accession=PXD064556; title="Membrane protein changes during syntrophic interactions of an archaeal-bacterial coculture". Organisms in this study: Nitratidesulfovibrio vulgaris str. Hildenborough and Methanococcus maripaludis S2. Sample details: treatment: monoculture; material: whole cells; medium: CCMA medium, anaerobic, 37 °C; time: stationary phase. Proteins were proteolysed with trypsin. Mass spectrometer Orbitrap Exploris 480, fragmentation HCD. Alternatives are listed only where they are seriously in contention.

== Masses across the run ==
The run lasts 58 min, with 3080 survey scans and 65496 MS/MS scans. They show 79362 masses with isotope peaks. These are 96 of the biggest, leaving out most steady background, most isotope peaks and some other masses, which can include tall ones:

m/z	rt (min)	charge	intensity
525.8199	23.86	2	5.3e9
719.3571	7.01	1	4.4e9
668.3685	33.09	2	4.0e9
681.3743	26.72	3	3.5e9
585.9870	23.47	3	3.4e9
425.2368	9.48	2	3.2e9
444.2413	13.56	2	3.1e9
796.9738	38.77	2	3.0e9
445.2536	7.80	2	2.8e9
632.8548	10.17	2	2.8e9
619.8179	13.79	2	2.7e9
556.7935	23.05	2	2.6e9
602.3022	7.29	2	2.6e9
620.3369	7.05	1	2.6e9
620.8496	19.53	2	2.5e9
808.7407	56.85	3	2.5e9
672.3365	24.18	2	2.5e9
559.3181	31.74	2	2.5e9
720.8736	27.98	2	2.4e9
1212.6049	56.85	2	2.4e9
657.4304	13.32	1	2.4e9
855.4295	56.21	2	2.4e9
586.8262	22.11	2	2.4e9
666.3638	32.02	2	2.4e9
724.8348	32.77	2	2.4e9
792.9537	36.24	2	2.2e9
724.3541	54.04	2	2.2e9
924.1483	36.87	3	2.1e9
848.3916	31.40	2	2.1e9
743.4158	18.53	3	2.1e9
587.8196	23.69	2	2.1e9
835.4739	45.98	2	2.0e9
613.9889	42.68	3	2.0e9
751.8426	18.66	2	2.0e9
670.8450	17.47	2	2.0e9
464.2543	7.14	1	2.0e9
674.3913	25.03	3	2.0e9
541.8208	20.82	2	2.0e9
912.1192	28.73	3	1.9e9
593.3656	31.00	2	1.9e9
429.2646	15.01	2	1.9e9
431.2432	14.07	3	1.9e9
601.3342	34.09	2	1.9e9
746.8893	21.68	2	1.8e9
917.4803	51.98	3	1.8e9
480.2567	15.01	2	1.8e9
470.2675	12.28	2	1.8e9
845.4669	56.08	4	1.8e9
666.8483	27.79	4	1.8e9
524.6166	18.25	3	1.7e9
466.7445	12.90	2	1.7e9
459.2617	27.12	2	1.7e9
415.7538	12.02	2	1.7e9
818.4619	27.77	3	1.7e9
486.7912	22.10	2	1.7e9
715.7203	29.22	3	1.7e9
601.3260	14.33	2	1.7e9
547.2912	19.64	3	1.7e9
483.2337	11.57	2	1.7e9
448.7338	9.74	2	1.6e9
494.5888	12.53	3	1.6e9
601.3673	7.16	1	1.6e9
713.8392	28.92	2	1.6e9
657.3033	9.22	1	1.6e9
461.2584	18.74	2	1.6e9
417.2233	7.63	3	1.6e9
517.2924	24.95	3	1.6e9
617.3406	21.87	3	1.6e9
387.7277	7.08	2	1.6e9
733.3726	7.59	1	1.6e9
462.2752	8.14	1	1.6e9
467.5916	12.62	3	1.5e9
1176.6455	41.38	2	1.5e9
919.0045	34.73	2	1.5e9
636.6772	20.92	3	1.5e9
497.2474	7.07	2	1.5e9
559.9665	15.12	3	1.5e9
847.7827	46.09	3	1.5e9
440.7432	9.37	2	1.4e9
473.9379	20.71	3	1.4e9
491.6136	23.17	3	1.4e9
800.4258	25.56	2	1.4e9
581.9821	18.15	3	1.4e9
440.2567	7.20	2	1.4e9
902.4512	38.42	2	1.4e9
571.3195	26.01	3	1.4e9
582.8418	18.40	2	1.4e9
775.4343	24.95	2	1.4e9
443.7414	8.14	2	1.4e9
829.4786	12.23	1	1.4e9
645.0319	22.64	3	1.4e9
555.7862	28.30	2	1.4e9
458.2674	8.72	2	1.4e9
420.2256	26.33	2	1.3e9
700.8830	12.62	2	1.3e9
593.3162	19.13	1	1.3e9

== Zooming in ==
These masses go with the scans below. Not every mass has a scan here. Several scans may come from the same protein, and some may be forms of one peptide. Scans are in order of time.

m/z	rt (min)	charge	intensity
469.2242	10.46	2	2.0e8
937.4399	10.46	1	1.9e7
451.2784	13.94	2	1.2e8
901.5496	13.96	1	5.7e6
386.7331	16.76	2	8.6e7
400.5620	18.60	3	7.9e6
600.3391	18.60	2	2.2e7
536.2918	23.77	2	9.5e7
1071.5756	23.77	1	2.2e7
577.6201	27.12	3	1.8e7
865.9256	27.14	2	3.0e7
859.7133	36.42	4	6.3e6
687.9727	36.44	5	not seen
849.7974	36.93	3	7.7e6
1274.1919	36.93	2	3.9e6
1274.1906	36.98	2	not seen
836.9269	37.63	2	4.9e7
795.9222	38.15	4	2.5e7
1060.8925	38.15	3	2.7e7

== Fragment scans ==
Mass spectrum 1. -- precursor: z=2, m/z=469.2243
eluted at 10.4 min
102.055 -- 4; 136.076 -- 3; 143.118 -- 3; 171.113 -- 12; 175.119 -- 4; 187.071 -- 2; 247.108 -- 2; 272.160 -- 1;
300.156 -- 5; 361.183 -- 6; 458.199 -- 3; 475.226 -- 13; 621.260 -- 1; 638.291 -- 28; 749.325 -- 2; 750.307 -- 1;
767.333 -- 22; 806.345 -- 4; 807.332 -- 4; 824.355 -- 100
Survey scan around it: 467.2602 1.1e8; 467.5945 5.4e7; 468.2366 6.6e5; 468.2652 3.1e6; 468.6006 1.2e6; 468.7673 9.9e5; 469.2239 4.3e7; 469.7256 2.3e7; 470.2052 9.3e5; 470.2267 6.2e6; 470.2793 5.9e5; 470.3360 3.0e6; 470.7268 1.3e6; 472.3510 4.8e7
Likeliest peptide: IGEYNGER
Chance of being right: 99%
Protein: Conserved hypothetical archaeal protein (MMP1070, Q6LYC1)
Peaks accounted for: y1+ at 175.119, y3+ at 361.183, y4+ at 475.226, y5+ at 638.291, y6+ at 767.333, y7+ at 824.355, b2+ at 171.113, b3+ at 300.156, y4-NH3+ at 458.199, y5-NH3+ at 621.260, y6-H2O+ at 749.325, y6-NH3+ at 750.307, y7-H2O+ at 806.345, y7-NH3+ at 807.332, a2+ at 143.118, a3+ at 272.160, int. GE at 187.071, immonium E at 102.055, immonium Y at 136.076

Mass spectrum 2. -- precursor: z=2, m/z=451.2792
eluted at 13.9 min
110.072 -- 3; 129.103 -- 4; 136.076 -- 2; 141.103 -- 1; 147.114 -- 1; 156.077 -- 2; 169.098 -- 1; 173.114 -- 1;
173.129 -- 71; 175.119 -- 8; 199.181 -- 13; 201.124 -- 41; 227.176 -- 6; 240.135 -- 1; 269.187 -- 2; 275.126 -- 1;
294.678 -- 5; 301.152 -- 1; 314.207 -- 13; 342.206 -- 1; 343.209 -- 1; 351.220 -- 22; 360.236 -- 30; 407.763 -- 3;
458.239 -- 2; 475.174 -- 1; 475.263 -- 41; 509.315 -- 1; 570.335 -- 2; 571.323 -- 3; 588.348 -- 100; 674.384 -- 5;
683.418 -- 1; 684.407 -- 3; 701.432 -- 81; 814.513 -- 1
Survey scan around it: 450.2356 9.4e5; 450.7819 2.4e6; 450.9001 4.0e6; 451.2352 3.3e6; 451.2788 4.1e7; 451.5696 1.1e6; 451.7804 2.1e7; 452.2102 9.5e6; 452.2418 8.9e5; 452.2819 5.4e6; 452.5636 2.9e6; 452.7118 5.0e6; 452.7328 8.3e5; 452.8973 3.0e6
Likeliest peptide: SLILDGKR
Chance of being right: 99%
Protein: Conserved hypothetical archaeal protein (MMP1070, Q6LYC1)
Peaks accounted for: y1+ at 175.119, y3+ at 360.236, y4+ at 475.263, y5+ at 588.348, y5++ at 294.678, y6+ at 701.432, y6++ at 351.220, y7+ at 814.513, y7++ at 407.763, b2+ at 201.124, b3+ at 314.207, y3-NH3+ at 343.209, y4-NH3+ at 458.239, y5-H2O+ at 570.335, y5-NH3+ at 571.323, y6-H2O+ at 683.418, y6-NH3+ at 684.407, a2+ at 173.129, int. LI-CO at 199.181, int. LI at 227.176, int. DGK at 301.152, int. ILD at 342.206

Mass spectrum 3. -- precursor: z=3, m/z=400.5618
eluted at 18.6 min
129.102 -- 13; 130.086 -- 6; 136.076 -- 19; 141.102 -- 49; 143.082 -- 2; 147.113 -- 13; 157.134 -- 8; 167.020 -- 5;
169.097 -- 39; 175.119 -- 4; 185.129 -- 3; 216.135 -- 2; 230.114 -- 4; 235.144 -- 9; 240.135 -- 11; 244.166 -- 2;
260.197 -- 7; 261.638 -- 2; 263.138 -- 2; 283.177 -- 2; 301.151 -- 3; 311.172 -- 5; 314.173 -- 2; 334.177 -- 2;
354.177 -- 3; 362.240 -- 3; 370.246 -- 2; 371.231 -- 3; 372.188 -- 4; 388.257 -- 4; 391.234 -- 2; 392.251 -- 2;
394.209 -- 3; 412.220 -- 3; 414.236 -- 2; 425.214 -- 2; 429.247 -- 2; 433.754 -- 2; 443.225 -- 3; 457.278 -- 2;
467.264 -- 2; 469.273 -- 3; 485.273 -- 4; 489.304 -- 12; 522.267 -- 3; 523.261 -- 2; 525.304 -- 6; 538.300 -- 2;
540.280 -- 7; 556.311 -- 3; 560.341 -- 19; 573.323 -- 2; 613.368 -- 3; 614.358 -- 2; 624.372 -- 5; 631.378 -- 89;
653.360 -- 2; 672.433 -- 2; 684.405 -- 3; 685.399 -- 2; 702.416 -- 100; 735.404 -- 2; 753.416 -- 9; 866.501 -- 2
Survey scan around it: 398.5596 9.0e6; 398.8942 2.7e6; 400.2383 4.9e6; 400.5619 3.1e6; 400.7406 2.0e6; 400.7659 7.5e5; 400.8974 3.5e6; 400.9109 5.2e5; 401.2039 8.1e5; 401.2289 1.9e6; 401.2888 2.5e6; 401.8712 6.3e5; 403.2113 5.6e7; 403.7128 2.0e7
Likeliest peptide: YVALEVYSKK
Chance of being right: 99%
Protein: Conserved hypothetical archaeal protein (MMP1070, Q6LYC1)
Peaks accounted for: y1+ at 147.113, y3+ at 362.240, y4+ at 525.304, y5+ at 624.372, y6+ at 753.416, y7+ at 866.501, y7++ at 433.754, y8++ at 469.273, b2+ at 263.138, b3+ at 334.177, y1-H2O+ at 129.102, y1-NH3+ at 130.086, y6-H2O+ at 735.404, b4-H2O+ at 429.247, a2+ at 235.144, immonium Y at 136.076

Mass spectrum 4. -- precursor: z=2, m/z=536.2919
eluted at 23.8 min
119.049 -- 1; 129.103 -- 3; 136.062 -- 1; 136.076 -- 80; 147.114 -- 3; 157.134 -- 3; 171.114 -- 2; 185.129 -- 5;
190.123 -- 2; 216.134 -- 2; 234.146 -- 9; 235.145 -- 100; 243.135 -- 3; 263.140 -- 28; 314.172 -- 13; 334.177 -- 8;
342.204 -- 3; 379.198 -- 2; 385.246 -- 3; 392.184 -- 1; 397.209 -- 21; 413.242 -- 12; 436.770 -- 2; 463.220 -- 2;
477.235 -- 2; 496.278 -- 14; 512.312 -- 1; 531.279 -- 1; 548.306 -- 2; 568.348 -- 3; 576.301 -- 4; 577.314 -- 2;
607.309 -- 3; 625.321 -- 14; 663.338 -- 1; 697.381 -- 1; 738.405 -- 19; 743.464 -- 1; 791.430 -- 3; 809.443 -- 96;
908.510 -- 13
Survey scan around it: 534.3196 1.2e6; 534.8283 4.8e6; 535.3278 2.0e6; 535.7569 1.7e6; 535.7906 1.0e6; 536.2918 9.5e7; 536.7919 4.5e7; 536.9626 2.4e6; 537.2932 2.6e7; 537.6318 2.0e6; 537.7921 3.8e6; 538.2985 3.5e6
Relative to scan 3, the neutral mass is about 128.09 Da lighter. The peaks in common include scan 3's b2+, b3+ and y1+. Shifted by that mass: scan 3's y3+ to 234.146 (y2+ here), y4+ to 397.209 (y3+ here), y5+ to 496.278 (y4+ here), y6+ to 625.321 (y5+ here), y7+ to 738.405 (y6+ here).
Likeliest peptide: YVALEVYSK
Chance of being right: 99%
Protein: Conserved hypothetical archaeal protein (MMP1070, Q6LYC1)
Peaks accounted for: y1+ at 147.114, y2+ at 234.146, y3+ at 397.209, y4+ at 496.278, y5+ at 625.321, y6+ at 738.405, y7+ at 809.443, y8+ at 908.510, b2+ at 263.140, b3+ at 334.177, b5+ at 576.301, y1-H2O+ at 129.103, y2-H2O+ at 216.134, y3-H2O+ at 379.198, y5-H2O+ at 607.309, y7-H2O+ at 791.430, a2+ at 235.145, a5+ at 548.306, int. AL-CO at 157.134, int. VA at 171.114, int. AL at 185.129, int. LE at 243.135, int. ALE at 314.172, int. LEV at 342.204, int. EVY at 392.184, int. VALE at 413.242, immonium Y at 136.076

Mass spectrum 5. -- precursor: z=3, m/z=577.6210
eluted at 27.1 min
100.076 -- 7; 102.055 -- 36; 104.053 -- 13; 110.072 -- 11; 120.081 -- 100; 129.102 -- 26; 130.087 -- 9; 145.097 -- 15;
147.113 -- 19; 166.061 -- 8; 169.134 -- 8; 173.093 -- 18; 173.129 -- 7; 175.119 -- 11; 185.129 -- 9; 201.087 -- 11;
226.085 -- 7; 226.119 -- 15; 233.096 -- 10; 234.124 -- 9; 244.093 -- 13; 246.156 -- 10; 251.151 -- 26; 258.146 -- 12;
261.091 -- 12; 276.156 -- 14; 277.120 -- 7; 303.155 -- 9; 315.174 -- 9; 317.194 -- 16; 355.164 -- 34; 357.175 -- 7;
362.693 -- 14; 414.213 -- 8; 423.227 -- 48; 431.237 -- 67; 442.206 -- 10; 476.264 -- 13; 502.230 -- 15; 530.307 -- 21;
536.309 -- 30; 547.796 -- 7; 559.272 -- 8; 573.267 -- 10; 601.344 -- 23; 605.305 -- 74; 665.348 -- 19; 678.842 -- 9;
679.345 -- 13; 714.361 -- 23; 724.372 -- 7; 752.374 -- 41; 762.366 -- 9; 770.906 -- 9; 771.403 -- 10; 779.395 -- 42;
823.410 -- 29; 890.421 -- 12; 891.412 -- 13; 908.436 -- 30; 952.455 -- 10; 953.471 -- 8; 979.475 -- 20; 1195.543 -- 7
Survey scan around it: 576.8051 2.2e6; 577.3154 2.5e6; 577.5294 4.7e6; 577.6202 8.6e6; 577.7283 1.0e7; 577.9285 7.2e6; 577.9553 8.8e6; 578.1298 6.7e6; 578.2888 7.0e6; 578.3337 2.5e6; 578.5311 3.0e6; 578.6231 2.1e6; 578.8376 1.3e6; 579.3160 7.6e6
Likeliest peptide: IHPQEFAENEIFEK
Chance of being right: 99%
Protein: Conserved hypothetical archaeal protein (MMP1070, Q6LYC1)
Peaks accounted for: y1+ at 147.113, y2+ at 276.156, y3+ at 423.227, y4+ at 536.309, y5+ at 665.348, y6+ at 779.395, y7+ at 908.436, y8+ at 979.475, b2+ at 251.151, b4+ at 476.264, b5+ at 605.305, b5++ at 303.155, b6+ at 752.374, b7+ at 823.410, b8+ at 952.455, b10+ at 1195.543, y1-H2O+ at 129.102, y1-NH3+ at 130.087, y2-H2O+ at 258.146, y6-NH3+ at 762.366, y7-H2O+ at 890.421, y7-NH3+ at 891.412, int. AE at 201.087, int. PQ at 226.119, int. EN at 244.093, int. EF at 277.120, int. PQE at 355.164, int. NEI at 357.175, int. PQEF at 502.230, int. PQEFA at 573.267, immonium E at 102.055, immonium H at 110.072, immonium F at 120.081
Likely co-fragmented peptide: ATMEVLDKETGKIIKLPVNTTAVNAAR, charge 5, m/z 577.53; its peaks: b2+ at 173.093, y1+ at 175.119, y2+ at 246.156, y3+ at 317.194, y4+ at 431.237, y5+ at 530.307, y6+ at 601.344

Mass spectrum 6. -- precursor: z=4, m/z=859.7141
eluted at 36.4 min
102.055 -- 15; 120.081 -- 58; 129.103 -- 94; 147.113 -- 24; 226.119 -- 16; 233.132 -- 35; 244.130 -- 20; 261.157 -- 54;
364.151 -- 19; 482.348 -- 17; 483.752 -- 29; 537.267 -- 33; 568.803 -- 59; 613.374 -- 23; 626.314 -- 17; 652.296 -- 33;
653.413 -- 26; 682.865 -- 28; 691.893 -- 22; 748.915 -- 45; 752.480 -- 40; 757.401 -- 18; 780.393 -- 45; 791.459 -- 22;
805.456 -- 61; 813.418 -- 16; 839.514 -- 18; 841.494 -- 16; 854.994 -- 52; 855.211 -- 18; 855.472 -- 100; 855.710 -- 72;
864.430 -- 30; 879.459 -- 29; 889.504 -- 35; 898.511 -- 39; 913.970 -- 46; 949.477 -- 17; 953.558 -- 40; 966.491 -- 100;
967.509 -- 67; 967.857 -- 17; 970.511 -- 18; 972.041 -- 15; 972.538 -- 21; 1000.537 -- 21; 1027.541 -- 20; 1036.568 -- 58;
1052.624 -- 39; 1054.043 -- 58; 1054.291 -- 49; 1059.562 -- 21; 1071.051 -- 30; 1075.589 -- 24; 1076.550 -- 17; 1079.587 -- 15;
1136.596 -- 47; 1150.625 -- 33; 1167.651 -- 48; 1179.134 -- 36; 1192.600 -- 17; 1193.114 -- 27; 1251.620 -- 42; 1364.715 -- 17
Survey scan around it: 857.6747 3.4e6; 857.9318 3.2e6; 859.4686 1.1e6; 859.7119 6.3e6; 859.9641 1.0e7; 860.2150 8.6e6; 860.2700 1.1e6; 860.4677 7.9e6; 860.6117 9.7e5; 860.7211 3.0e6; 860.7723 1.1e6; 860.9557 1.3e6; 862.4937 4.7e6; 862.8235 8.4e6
Likeliest peptide: VRLLGNVSNVDKSNIVSFELDGISVKDFENK
Chance of being right: 99%
Protein: Conserved hypothetical archaeal protein (MMP1070, Q6LYC1)
Peaks accounted for: y1+ at 147.113, y2+ at 261.157, y4+ at 537.267, y5+ at 652.296, y6+ at 780.393, y7+ at 879.459, y8+ at 966.491, y8++ at 483.752, y9+ at 1079.587, y10+ at 1136.596, y10++ at 568.803, y11+ at 1251.620, y11++ at 626.314, y12+ at 1364.715, y12++ at 682.865, y15++ at 864.430, y16++ at 913.970, y17++ at 970.511, y18++ at 1027.541, y19++ at 1071.051, y21++ at 1192.600, b4+ at 482.348, b6+ at 653.413, b7+ at 752.480, b8+ at 839.514, b9+ at 953.558, b10+ at 1052.624, b11+ at 1167.651, b13++ at 691.893, b14++ at 748.915, b15++ at 805.456, b16++ at 854.994, b17++ at 898.511, b18++ at 972.041, b19++ at 1036.568, b21++ at 1150.625, b22++ at 1179.134, y1-H2O+ at 129.103, y2-NH3+ at 244.130, y8-NH3+ at 949.477, b2-NH3++ at 120.081, b17-H2O++ at 889.504, precursor-H2O++++ at 855.211, int. SFE at 364.151, immonium E at 102.055, b18++ iso1 at 972.538

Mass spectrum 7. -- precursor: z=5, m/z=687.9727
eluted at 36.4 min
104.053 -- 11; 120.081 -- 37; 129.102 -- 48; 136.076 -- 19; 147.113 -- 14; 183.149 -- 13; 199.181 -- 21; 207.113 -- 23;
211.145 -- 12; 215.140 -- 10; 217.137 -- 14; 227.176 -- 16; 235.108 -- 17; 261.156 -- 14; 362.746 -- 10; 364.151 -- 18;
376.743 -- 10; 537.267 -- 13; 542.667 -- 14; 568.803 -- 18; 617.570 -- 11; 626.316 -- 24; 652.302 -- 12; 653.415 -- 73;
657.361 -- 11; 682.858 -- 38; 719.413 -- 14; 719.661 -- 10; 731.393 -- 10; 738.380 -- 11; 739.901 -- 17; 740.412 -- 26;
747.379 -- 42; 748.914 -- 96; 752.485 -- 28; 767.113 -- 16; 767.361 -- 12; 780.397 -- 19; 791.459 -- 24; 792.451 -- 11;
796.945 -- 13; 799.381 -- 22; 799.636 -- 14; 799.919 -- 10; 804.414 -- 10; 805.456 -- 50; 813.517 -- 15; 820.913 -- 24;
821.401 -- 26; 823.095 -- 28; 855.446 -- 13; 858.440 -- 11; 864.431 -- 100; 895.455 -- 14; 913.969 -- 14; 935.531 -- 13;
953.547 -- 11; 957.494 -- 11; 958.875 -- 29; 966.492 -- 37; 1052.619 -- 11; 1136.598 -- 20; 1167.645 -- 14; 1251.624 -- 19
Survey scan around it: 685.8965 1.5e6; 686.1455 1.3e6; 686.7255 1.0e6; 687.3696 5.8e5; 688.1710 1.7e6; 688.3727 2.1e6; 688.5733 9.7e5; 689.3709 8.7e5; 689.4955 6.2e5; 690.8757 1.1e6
Same neutral mass as scan 6, at another charge and at about the same time. The peaks in common include scan 6's y8+, y10+, y10++, y11+, y11++, y12++, y15++ and y16++.
Likeliest peptide: VRLLGNVSNVDKSNIVSFELDGISVKDFENK
Chance of being right: 99%
Protein: Conserved hypothetical archaeal protein (MMP1070, Q6LYC1)
Peaks accounted for: y1+ at 147.113, y2+ at 261.156, y4+ at 537.267, y6+ at 780.397, y8+ at 966.492, y10+ at 1136.598, y10++ at 568.803, y11+ at 1251.624, y11++ at 626.316, y12++ at 682.858, y13++ at 747.379, y14++ at 820.913, y15++ at 864.431, y16++ at 913.969, y24+++ at 895.455, b6+ at 653.415, b7+ at 752.485, b7++ at 376.743, b9+ at 953.547, b10+ at 1052.619, b11+ at 1167.645, b14++ at 748.914, b15++ at 805.456, y1-H2O+ at 129.102, y13-H2O++ at 738.380, b2-NH3++ at 120.081, b15-NH3++ at 796.945, int. LL-CO at 199.181, int. SF-CO at 207.113, int. LL at 227.176, int. SF at 235.108, int. SFE at 364.151

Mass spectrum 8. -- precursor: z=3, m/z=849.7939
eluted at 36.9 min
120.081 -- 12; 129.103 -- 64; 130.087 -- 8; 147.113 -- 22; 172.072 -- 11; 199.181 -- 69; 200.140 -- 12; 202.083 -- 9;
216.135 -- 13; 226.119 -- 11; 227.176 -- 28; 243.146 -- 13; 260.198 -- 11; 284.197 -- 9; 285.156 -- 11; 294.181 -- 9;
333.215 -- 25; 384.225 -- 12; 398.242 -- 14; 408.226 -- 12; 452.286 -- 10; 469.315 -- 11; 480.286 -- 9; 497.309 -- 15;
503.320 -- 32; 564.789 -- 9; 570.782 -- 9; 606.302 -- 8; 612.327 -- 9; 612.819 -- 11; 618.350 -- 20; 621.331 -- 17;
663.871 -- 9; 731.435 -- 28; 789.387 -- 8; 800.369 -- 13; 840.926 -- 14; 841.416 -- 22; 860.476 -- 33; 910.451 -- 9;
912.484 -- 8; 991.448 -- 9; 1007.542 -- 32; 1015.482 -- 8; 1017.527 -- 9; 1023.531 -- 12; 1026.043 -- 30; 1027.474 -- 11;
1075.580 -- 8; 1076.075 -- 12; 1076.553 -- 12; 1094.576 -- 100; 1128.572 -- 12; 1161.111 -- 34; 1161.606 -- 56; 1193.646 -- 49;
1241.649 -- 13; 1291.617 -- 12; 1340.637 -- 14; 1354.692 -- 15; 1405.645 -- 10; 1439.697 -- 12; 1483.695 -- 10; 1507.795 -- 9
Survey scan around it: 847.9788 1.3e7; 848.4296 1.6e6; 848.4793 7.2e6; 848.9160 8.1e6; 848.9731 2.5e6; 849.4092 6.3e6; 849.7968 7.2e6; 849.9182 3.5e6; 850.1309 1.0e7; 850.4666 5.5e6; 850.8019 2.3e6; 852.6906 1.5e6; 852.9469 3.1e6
Likeliest peptide: LLGNVSNVDKSNIVSFELDGISVK
Chance of being right: 99%
Protein: Conserved hypothetical archaeal protein (MMP1070, Q6LYC1)
Peaks accounted for: y1+ at 147.113, y3+ at 333.215, y5+ at 503.320, y6+ at 618.350, y7+ at 731.435, y8+ at 860.476, y9+ at 1007.542, y10+ at 1094.576, y11+ at 1193.646, y14+ at 1507.795, y19++ at 1026.043, y20++ at 1075.580, y22++ at 1161.111, b2+ at 227.176, b3+ at 284.197, b4+ at 398.242, b5+ at 497.309, b9+ at 912.484, b12+ at 1241.649, b12++ at 621.331, y1-H2O+ at 129.103, y1-NH3+ at 130.087, y10-H2O+ at 1076.553, y19-NH3++ at 1017.527, b5-NH3+ at 480.286, b12-H2O++ at 612.327, b12-NH3++ at 612.819, a2+ at 199.181, a5+ at 469.315, int. GN at 172.072, int. SN at 202.083, int. KS at 216.135, int. LGN at 285.156, int. LGNV at 384.225, immonium F at 120.081, y20++ iso1 at 1076.075, y22++ iso1 at 1161.606

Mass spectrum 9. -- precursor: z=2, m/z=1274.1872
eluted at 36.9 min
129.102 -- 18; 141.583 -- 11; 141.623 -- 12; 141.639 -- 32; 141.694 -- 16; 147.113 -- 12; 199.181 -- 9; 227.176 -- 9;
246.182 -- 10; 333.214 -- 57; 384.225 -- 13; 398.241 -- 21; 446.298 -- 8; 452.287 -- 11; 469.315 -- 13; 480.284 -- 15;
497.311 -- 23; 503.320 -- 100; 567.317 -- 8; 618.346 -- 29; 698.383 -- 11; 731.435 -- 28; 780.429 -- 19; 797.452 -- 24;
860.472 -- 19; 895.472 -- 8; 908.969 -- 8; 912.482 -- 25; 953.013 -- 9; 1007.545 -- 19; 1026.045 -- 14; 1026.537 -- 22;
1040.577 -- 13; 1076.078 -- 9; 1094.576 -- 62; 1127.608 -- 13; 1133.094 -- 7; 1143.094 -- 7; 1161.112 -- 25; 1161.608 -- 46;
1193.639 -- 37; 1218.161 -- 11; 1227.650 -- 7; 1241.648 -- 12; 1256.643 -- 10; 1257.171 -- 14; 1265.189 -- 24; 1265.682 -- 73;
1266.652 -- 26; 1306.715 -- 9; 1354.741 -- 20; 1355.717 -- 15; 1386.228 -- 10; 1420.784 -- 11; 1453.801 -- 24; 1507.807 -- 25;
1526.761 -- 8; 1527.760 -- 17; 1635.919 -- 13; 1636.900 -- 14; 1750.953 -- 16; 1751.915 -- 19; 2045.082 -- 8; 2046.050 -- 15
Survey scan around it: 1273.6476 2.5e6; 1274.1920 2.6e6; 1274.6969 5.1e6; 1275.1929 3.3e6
Same neutral mass as scan 8, in a different charge state and at about the same time. The peaks in common include scan 8's y7+, y8+, y9+, y10+, y11+, y14+, y19++ and y22++.
Likeliest peptide: LLGNVSNVDKSNIVSFELDGISVK
Chance of being right: 99%
Protein: Conserved hypothetical archaeal protein (MMP1070, Q6LYC1)
Peaks accounted for: y1+ at 147.113, y2+ at 246.182, y3+ at 333.214, y4+ at 446.298, y5+ at 503.320, y6+ at 618.346, y7+ at 731.435, y8+ at 860.472, y9+ at 1007.545, y10+ at 1094.576, y11+ at 1193.639, y12+ at 1306.715, y13+ at 1420.784, y14+ at 1507.807, y15+ at 1635.919, y16+ at 1750.953, y19++ at 1026.045, y22++ at 1161.112, b2+ at 227.176, b4+ at 398.241, b5+ at 497.311, b7+ at 698.383, b8+ at 797.452, b9+ at 912.482, b10+ at 1040.577, b11+ at 1127.608, b12+ at 1241.648, b13+ at 1354.741, b14+ at 1453.801, b17++ at 908.969, b19+ at 2045.082, y1-H2O+ at 129.102, b5-NH3+ at 480.284, b6-NH3+ at 567.317, b8-NH3+ at 780.429, b22-NH3++ at 1143.094, a2+ at 199.181, a5+ at 469.315, precursor-H2O++ at 1265.189, precursor-NH3++ at 1265.682, int. LGNV at 384.225, y22++ iso1 at 1161.608

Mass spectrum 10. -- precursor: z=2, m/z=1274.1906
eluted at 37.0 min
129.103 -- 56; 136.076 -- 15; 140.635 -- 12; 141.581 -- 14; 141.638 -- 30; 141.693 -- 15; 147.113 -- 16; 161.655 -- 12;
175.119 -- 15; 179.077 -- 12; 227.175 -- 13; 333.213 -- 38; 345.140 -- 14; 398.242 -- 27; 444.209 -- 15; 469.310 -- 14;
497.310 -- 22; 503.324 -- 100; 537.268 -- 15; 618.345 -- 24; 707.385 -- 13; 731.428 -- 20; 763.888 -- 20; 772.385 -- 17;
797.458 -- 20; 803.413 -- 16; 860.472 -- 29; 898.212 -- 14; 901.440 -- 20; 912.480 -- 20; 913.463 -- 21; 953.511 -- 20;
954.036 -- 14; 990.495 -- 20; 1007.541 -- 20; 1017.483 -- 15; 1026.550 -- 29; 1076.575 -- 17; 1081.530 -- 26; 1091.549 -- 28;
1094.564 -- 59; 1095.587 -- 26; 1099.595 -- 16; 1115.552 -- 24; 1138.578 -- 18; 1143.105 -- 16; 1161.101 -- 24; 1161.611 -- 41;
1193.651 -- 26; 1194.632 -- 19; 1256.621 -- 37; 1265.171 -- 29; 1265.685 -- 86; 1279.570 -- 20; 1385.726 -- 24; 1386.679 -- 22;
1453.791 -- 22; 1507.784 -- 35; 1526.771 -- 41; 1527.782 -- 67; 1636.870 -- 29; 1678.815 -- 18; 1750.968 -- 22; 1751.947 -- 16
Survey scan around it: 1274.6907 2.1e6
The same neutral mass as scan 8, in a different charge state and at about the same time. The peaks in common include that scan's y6+, y7+, y8+, y9+, y10+, y11+, y14+ and y22++.
Likeliest peptide: LLGNVSNVDKSNIVSFELDGISVK
Chance of being right: 99%
Protein: Conserved hypothetical archaeal protein (MMP1070, Q6LYC1)
Peaks accounted for: y1+ at 147.113, y3+ at 333.213, y5+ at 503.324, y6+ at 618.345, y7+ at 731.428, y8+ at 860.472, y9+ at 1007.541, y10+ at 1094.564, y11+ at 1193.651, y14+ at 1507.784, y22++ at 1161.101, b2+ at 227.175, b4+ at 398.242, b5+ at 497.310, b8+ at 797.458, b9+ at 912.480, b14+ at 1453.791, y1-H2O+ at 129.103, y10-H2O+ at 1076.575, b22-NH3++ at 1143.105, a5+ at 469.310, precursor-H2O++ at 1265.171, precursor-NH3++ at 1265.685, y22++ iso1 at 1161.611

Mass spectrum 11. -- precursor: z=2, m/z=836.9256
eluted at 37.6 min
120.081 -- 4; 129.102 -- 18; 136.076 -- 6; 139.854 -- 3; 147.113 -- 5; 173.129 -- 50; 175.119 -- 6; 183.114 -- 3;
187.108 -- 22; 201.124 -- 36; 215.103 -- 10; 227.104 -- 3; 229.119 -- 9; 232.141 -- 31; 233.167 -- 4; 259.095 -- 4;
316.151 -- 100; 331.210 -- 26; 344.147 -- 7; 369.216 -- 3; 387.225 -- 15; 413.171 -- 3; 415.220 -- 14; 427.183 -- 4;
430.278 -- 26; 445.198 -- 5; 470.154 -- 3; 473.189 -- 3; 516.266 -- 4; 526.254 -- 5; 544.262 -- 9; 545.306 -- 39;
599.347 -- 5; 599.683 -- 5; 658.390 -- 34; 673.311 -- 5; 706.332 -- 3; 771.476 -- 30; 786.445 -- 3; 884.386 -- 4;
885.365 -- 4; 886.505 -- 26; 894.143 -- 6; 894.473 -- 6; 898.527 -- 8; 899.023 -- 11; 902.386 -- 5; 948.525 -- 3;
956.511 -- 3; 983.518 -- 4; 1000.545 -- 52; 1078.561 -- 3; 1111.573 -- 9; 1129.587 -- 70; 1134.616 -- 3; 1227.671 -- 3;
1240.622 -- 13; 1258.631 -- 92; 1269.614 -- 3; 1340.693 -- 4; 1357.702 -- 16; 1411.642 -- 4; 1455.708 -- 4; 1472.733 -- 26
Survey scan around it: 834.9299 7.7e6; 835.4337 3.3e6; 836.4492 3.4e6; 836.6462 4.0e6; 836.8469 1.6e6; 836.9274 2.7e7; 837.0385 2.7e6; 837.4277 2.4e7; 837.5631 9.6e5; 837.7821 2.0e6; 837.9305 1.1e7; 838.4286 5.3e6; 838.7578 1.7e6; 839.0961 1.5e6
Likeliest peptide: SLDVEENDLLDVVGR
Chance of being right: 99%
Protein: Conserved hypothetical archaeal protein (MMP1070, Q6LYC1)
Peaks accounted for: y1+ at 175.119, y2+ at 232.141, y3+ at 331.210, y4+ at 430.278, y5+ at 545.306, y6+ at 658.390, y7+ at 771.476, y8+ at 886.505, y9+ at 1000.545, y10+ at 1129.587, y11+ at 1258.631, y12+ at 1357.702, y13+ at 1472.733, b2+ at 201.124, b3+ at 316.151, b4+ at 415.220, b5+ at 544.262, b6+ at 673.311, y9-NH3+ at 983.518, y10-H2O+ at 1111.573, y11-H2O+ at 1240.622, y13-NH3+ at 1455.708, b2-H2O+ at 183.114, b5-H2O+ at 526.254, a2+ at 173.129, a4+ at 387.225, a5+ at 516.266, int. DV-CO at 187.108, int. DV at 215.103, int. LD at 229.119, int. EE at 259.095, int. DVE at 344.147, int. DVEE at 473.189

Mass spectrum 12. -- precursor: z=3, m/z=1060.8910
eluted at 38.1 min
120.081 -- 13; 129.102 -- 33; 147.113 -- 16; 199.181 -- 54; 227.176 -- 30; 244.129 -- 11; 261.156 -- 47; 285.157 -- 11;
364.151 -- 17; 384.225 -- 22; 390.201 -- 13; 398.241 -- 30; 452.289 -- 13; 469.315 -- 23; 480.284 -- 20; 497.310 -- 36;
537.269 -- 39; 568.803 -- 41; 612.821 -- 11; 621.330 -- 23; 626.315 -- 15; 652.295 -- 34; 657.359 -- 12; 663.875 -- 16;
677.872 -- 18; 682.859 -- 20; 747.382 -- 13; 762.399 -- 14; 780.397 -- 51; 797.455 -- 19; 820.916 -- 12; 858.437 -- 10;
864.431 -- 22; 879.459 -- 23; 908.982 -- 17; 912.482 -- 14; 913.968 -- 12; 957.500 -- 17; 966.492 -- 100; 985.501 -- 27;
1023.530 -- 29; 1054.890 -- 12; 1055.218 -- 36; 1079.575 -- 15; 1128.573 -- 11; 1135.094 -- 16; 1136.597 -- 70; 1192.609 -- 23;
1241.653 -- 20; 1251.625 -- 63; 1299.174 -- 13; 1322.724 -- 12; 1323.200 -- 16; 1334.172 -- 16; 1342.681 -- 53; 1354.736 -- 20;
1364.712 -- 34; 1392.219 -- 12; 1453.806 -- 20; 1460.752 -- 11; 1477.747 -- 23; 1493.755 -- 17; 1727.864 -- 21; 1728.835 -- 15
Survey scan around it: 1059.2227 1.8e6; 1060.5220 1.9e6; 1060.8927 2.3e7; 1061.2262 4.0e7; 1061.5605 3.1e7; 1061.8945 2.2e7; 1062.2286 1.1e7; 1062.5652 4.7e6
Against scan 7, this peptide measures about 255.18 Da lighter. The peaks in common include scan 7's y10++, y11+, y11++, y12++, y13++, y14++, y15++ and y16++. Shifted by that mass, divided by the ion's charge: that scan's b6+ to 398.241 (b4+ here), b7+ to 497.310 (b5+ here), b10+ to 797.455 (b8+ here), b11+ to 912.482 (b9+ here), b14++ to 621.330 (b12++ here).
Likeliest peptide: LLGNVSNVDKSNIVSFELDGISVKDFENK
Chance of being right: 99%
Protein: Conserved hypothetical archaeal protein (MMP1070, Q6LYC1)
Peaks accounted for: y1+ at 147.113, y2+ at 261.156, y3+ at 390.201, y4+ at 537.269, y5+ at 652.295, y6+ at 780.397, y7+ at 879.459, y8+ at 966.492, y9+ at 1079.575, y10+ at 1136.597, y10++ at 568.803, y11+ at 1251.625, y11++ at 626.315, y12+ at 1364.712, y12++ at 682.859, y13+ at 1493.755, y13++ at 747.382, y14++ at 820.916, y15+ at 1727.864, y15++ at 864.431, y16++ at 913.968, y20++ at 1135.094, y21++ at 1192.609, y23++ at 1299.174, y24++ at 1342.681, y25++ at 1392.219, y27++ at 1477.747, y27+++ at 985.501, b2+ at 227.176, b4+ at 398.241, b5+ at 497.310, b8+ at 797.455, b9+ at 912.482, b12+ at 1241.653, b12++ at 621.330, b13+ at 1354.736, b13++ at 677.872, b14+ at 1453.806, b17++ at 908.982, b27++ at 1460.752, y1-H2O+ at 129.102, y2-NH3+ at 244.129, y24-NH3++ at 1334.172, b5-NH3+ at 480.284, b12-NH3++ at 612.821, a2+ at 199.181, a5+ at 469.315, precursor-H2O+++ at 1054.890, precursor-NH3+++ at 1055.218, int. LGN at 285.157, int. SFE at 364.151, int. LGNV at 384.225, immonium F at 120.081

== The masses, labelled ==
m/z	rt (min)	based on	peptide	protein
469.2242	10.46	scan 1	IGEYNGER	Conserved hypothetical archaeal protein (Q6LYC1)
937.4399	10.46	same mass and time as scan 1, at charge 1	IGEYNGER	Conserved hypothetical archaeal protein (Q6LYC1)
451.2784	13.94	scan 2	SLILDGKR	Conserved hypothetical archaeal protein (Q6LYC1)
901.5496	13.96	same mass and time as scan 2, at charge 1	SLILDGKR	Conserved hypothetical archaeal protein (Q6LYC1)
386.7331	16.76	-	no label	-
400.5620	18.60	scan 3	YVALEVYSKK	Conserved hypothetical archaeal protein (Q6LYC1)
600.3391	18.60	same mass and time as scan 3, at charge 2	YVALEVYSKK	Conserved hypothetical archaeal protein (Q6LYC1)
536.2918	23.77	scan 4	YVALEVYSK	Conserved hypothetical archaeal protein (Q6LYC1)
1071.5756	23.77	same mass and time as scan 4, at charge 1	YVALEVYSK	Conserved hypothetical archaeal protein (Q6LYC1)
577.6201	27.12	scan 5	IHPQEFAENEIFEK	Conserved hypothetical archaeal protein (Q6LYC1)
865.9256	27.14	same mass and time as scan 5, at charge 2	IHPQEFAENEIFEK	Conserved hypothetical archaeal protein (Q6LYC1)
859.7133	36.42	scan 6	VRLLGNVSNVDKSNIVSFELDGISVKDFENK	Conserved hypothetical archaeal protein (Q6LYC1)
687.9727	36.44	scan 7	VRLLGNVSNVDKSNIVSFELDGISVKDFENK	Conserved hypothetical archaeal protein (Q6LYC1)
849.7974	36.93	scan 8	LLGNVSNVDKSNIVSFELDGISVK	Conserved hypothetical archaeal protein (Q6LYC1)
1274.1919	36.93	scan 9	LLGNVSNVDKSNIVSFELDGISVK	Conserved hypothetical archaeal protein (Q6LYC1)
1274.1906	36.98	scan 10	LLGNVSNVDKSNIVSFELDGISVK	Conserved hypothetical archaeal protein (Q6LYC1)
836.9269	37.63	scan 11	SLDVEENDLLDVVGR	Conserved hypothetical archaeal protein (Q6LYC1)
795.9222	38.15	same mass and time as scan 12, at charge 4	LLGNVSNVDKSNIVSFELDGISVKDFENK	Conserved hypothetical archaeal protein (Q6LYC1)
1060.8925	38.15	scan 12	LLGNVSNVDKSNIVSFELDGISVKDFENK	Conserved hypothetical archaeal protein (Q6LYC1)

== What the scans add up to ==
- Scans 1, 2, 3, 4, 5, 6, 7, 8, 9, 10, 11 and 12: 9 peptides of Conserved hypothetical archaeal protein (MMP1070, Q6LYC1). These scans cover residues 13-34 and 38-101 of its 210 residues.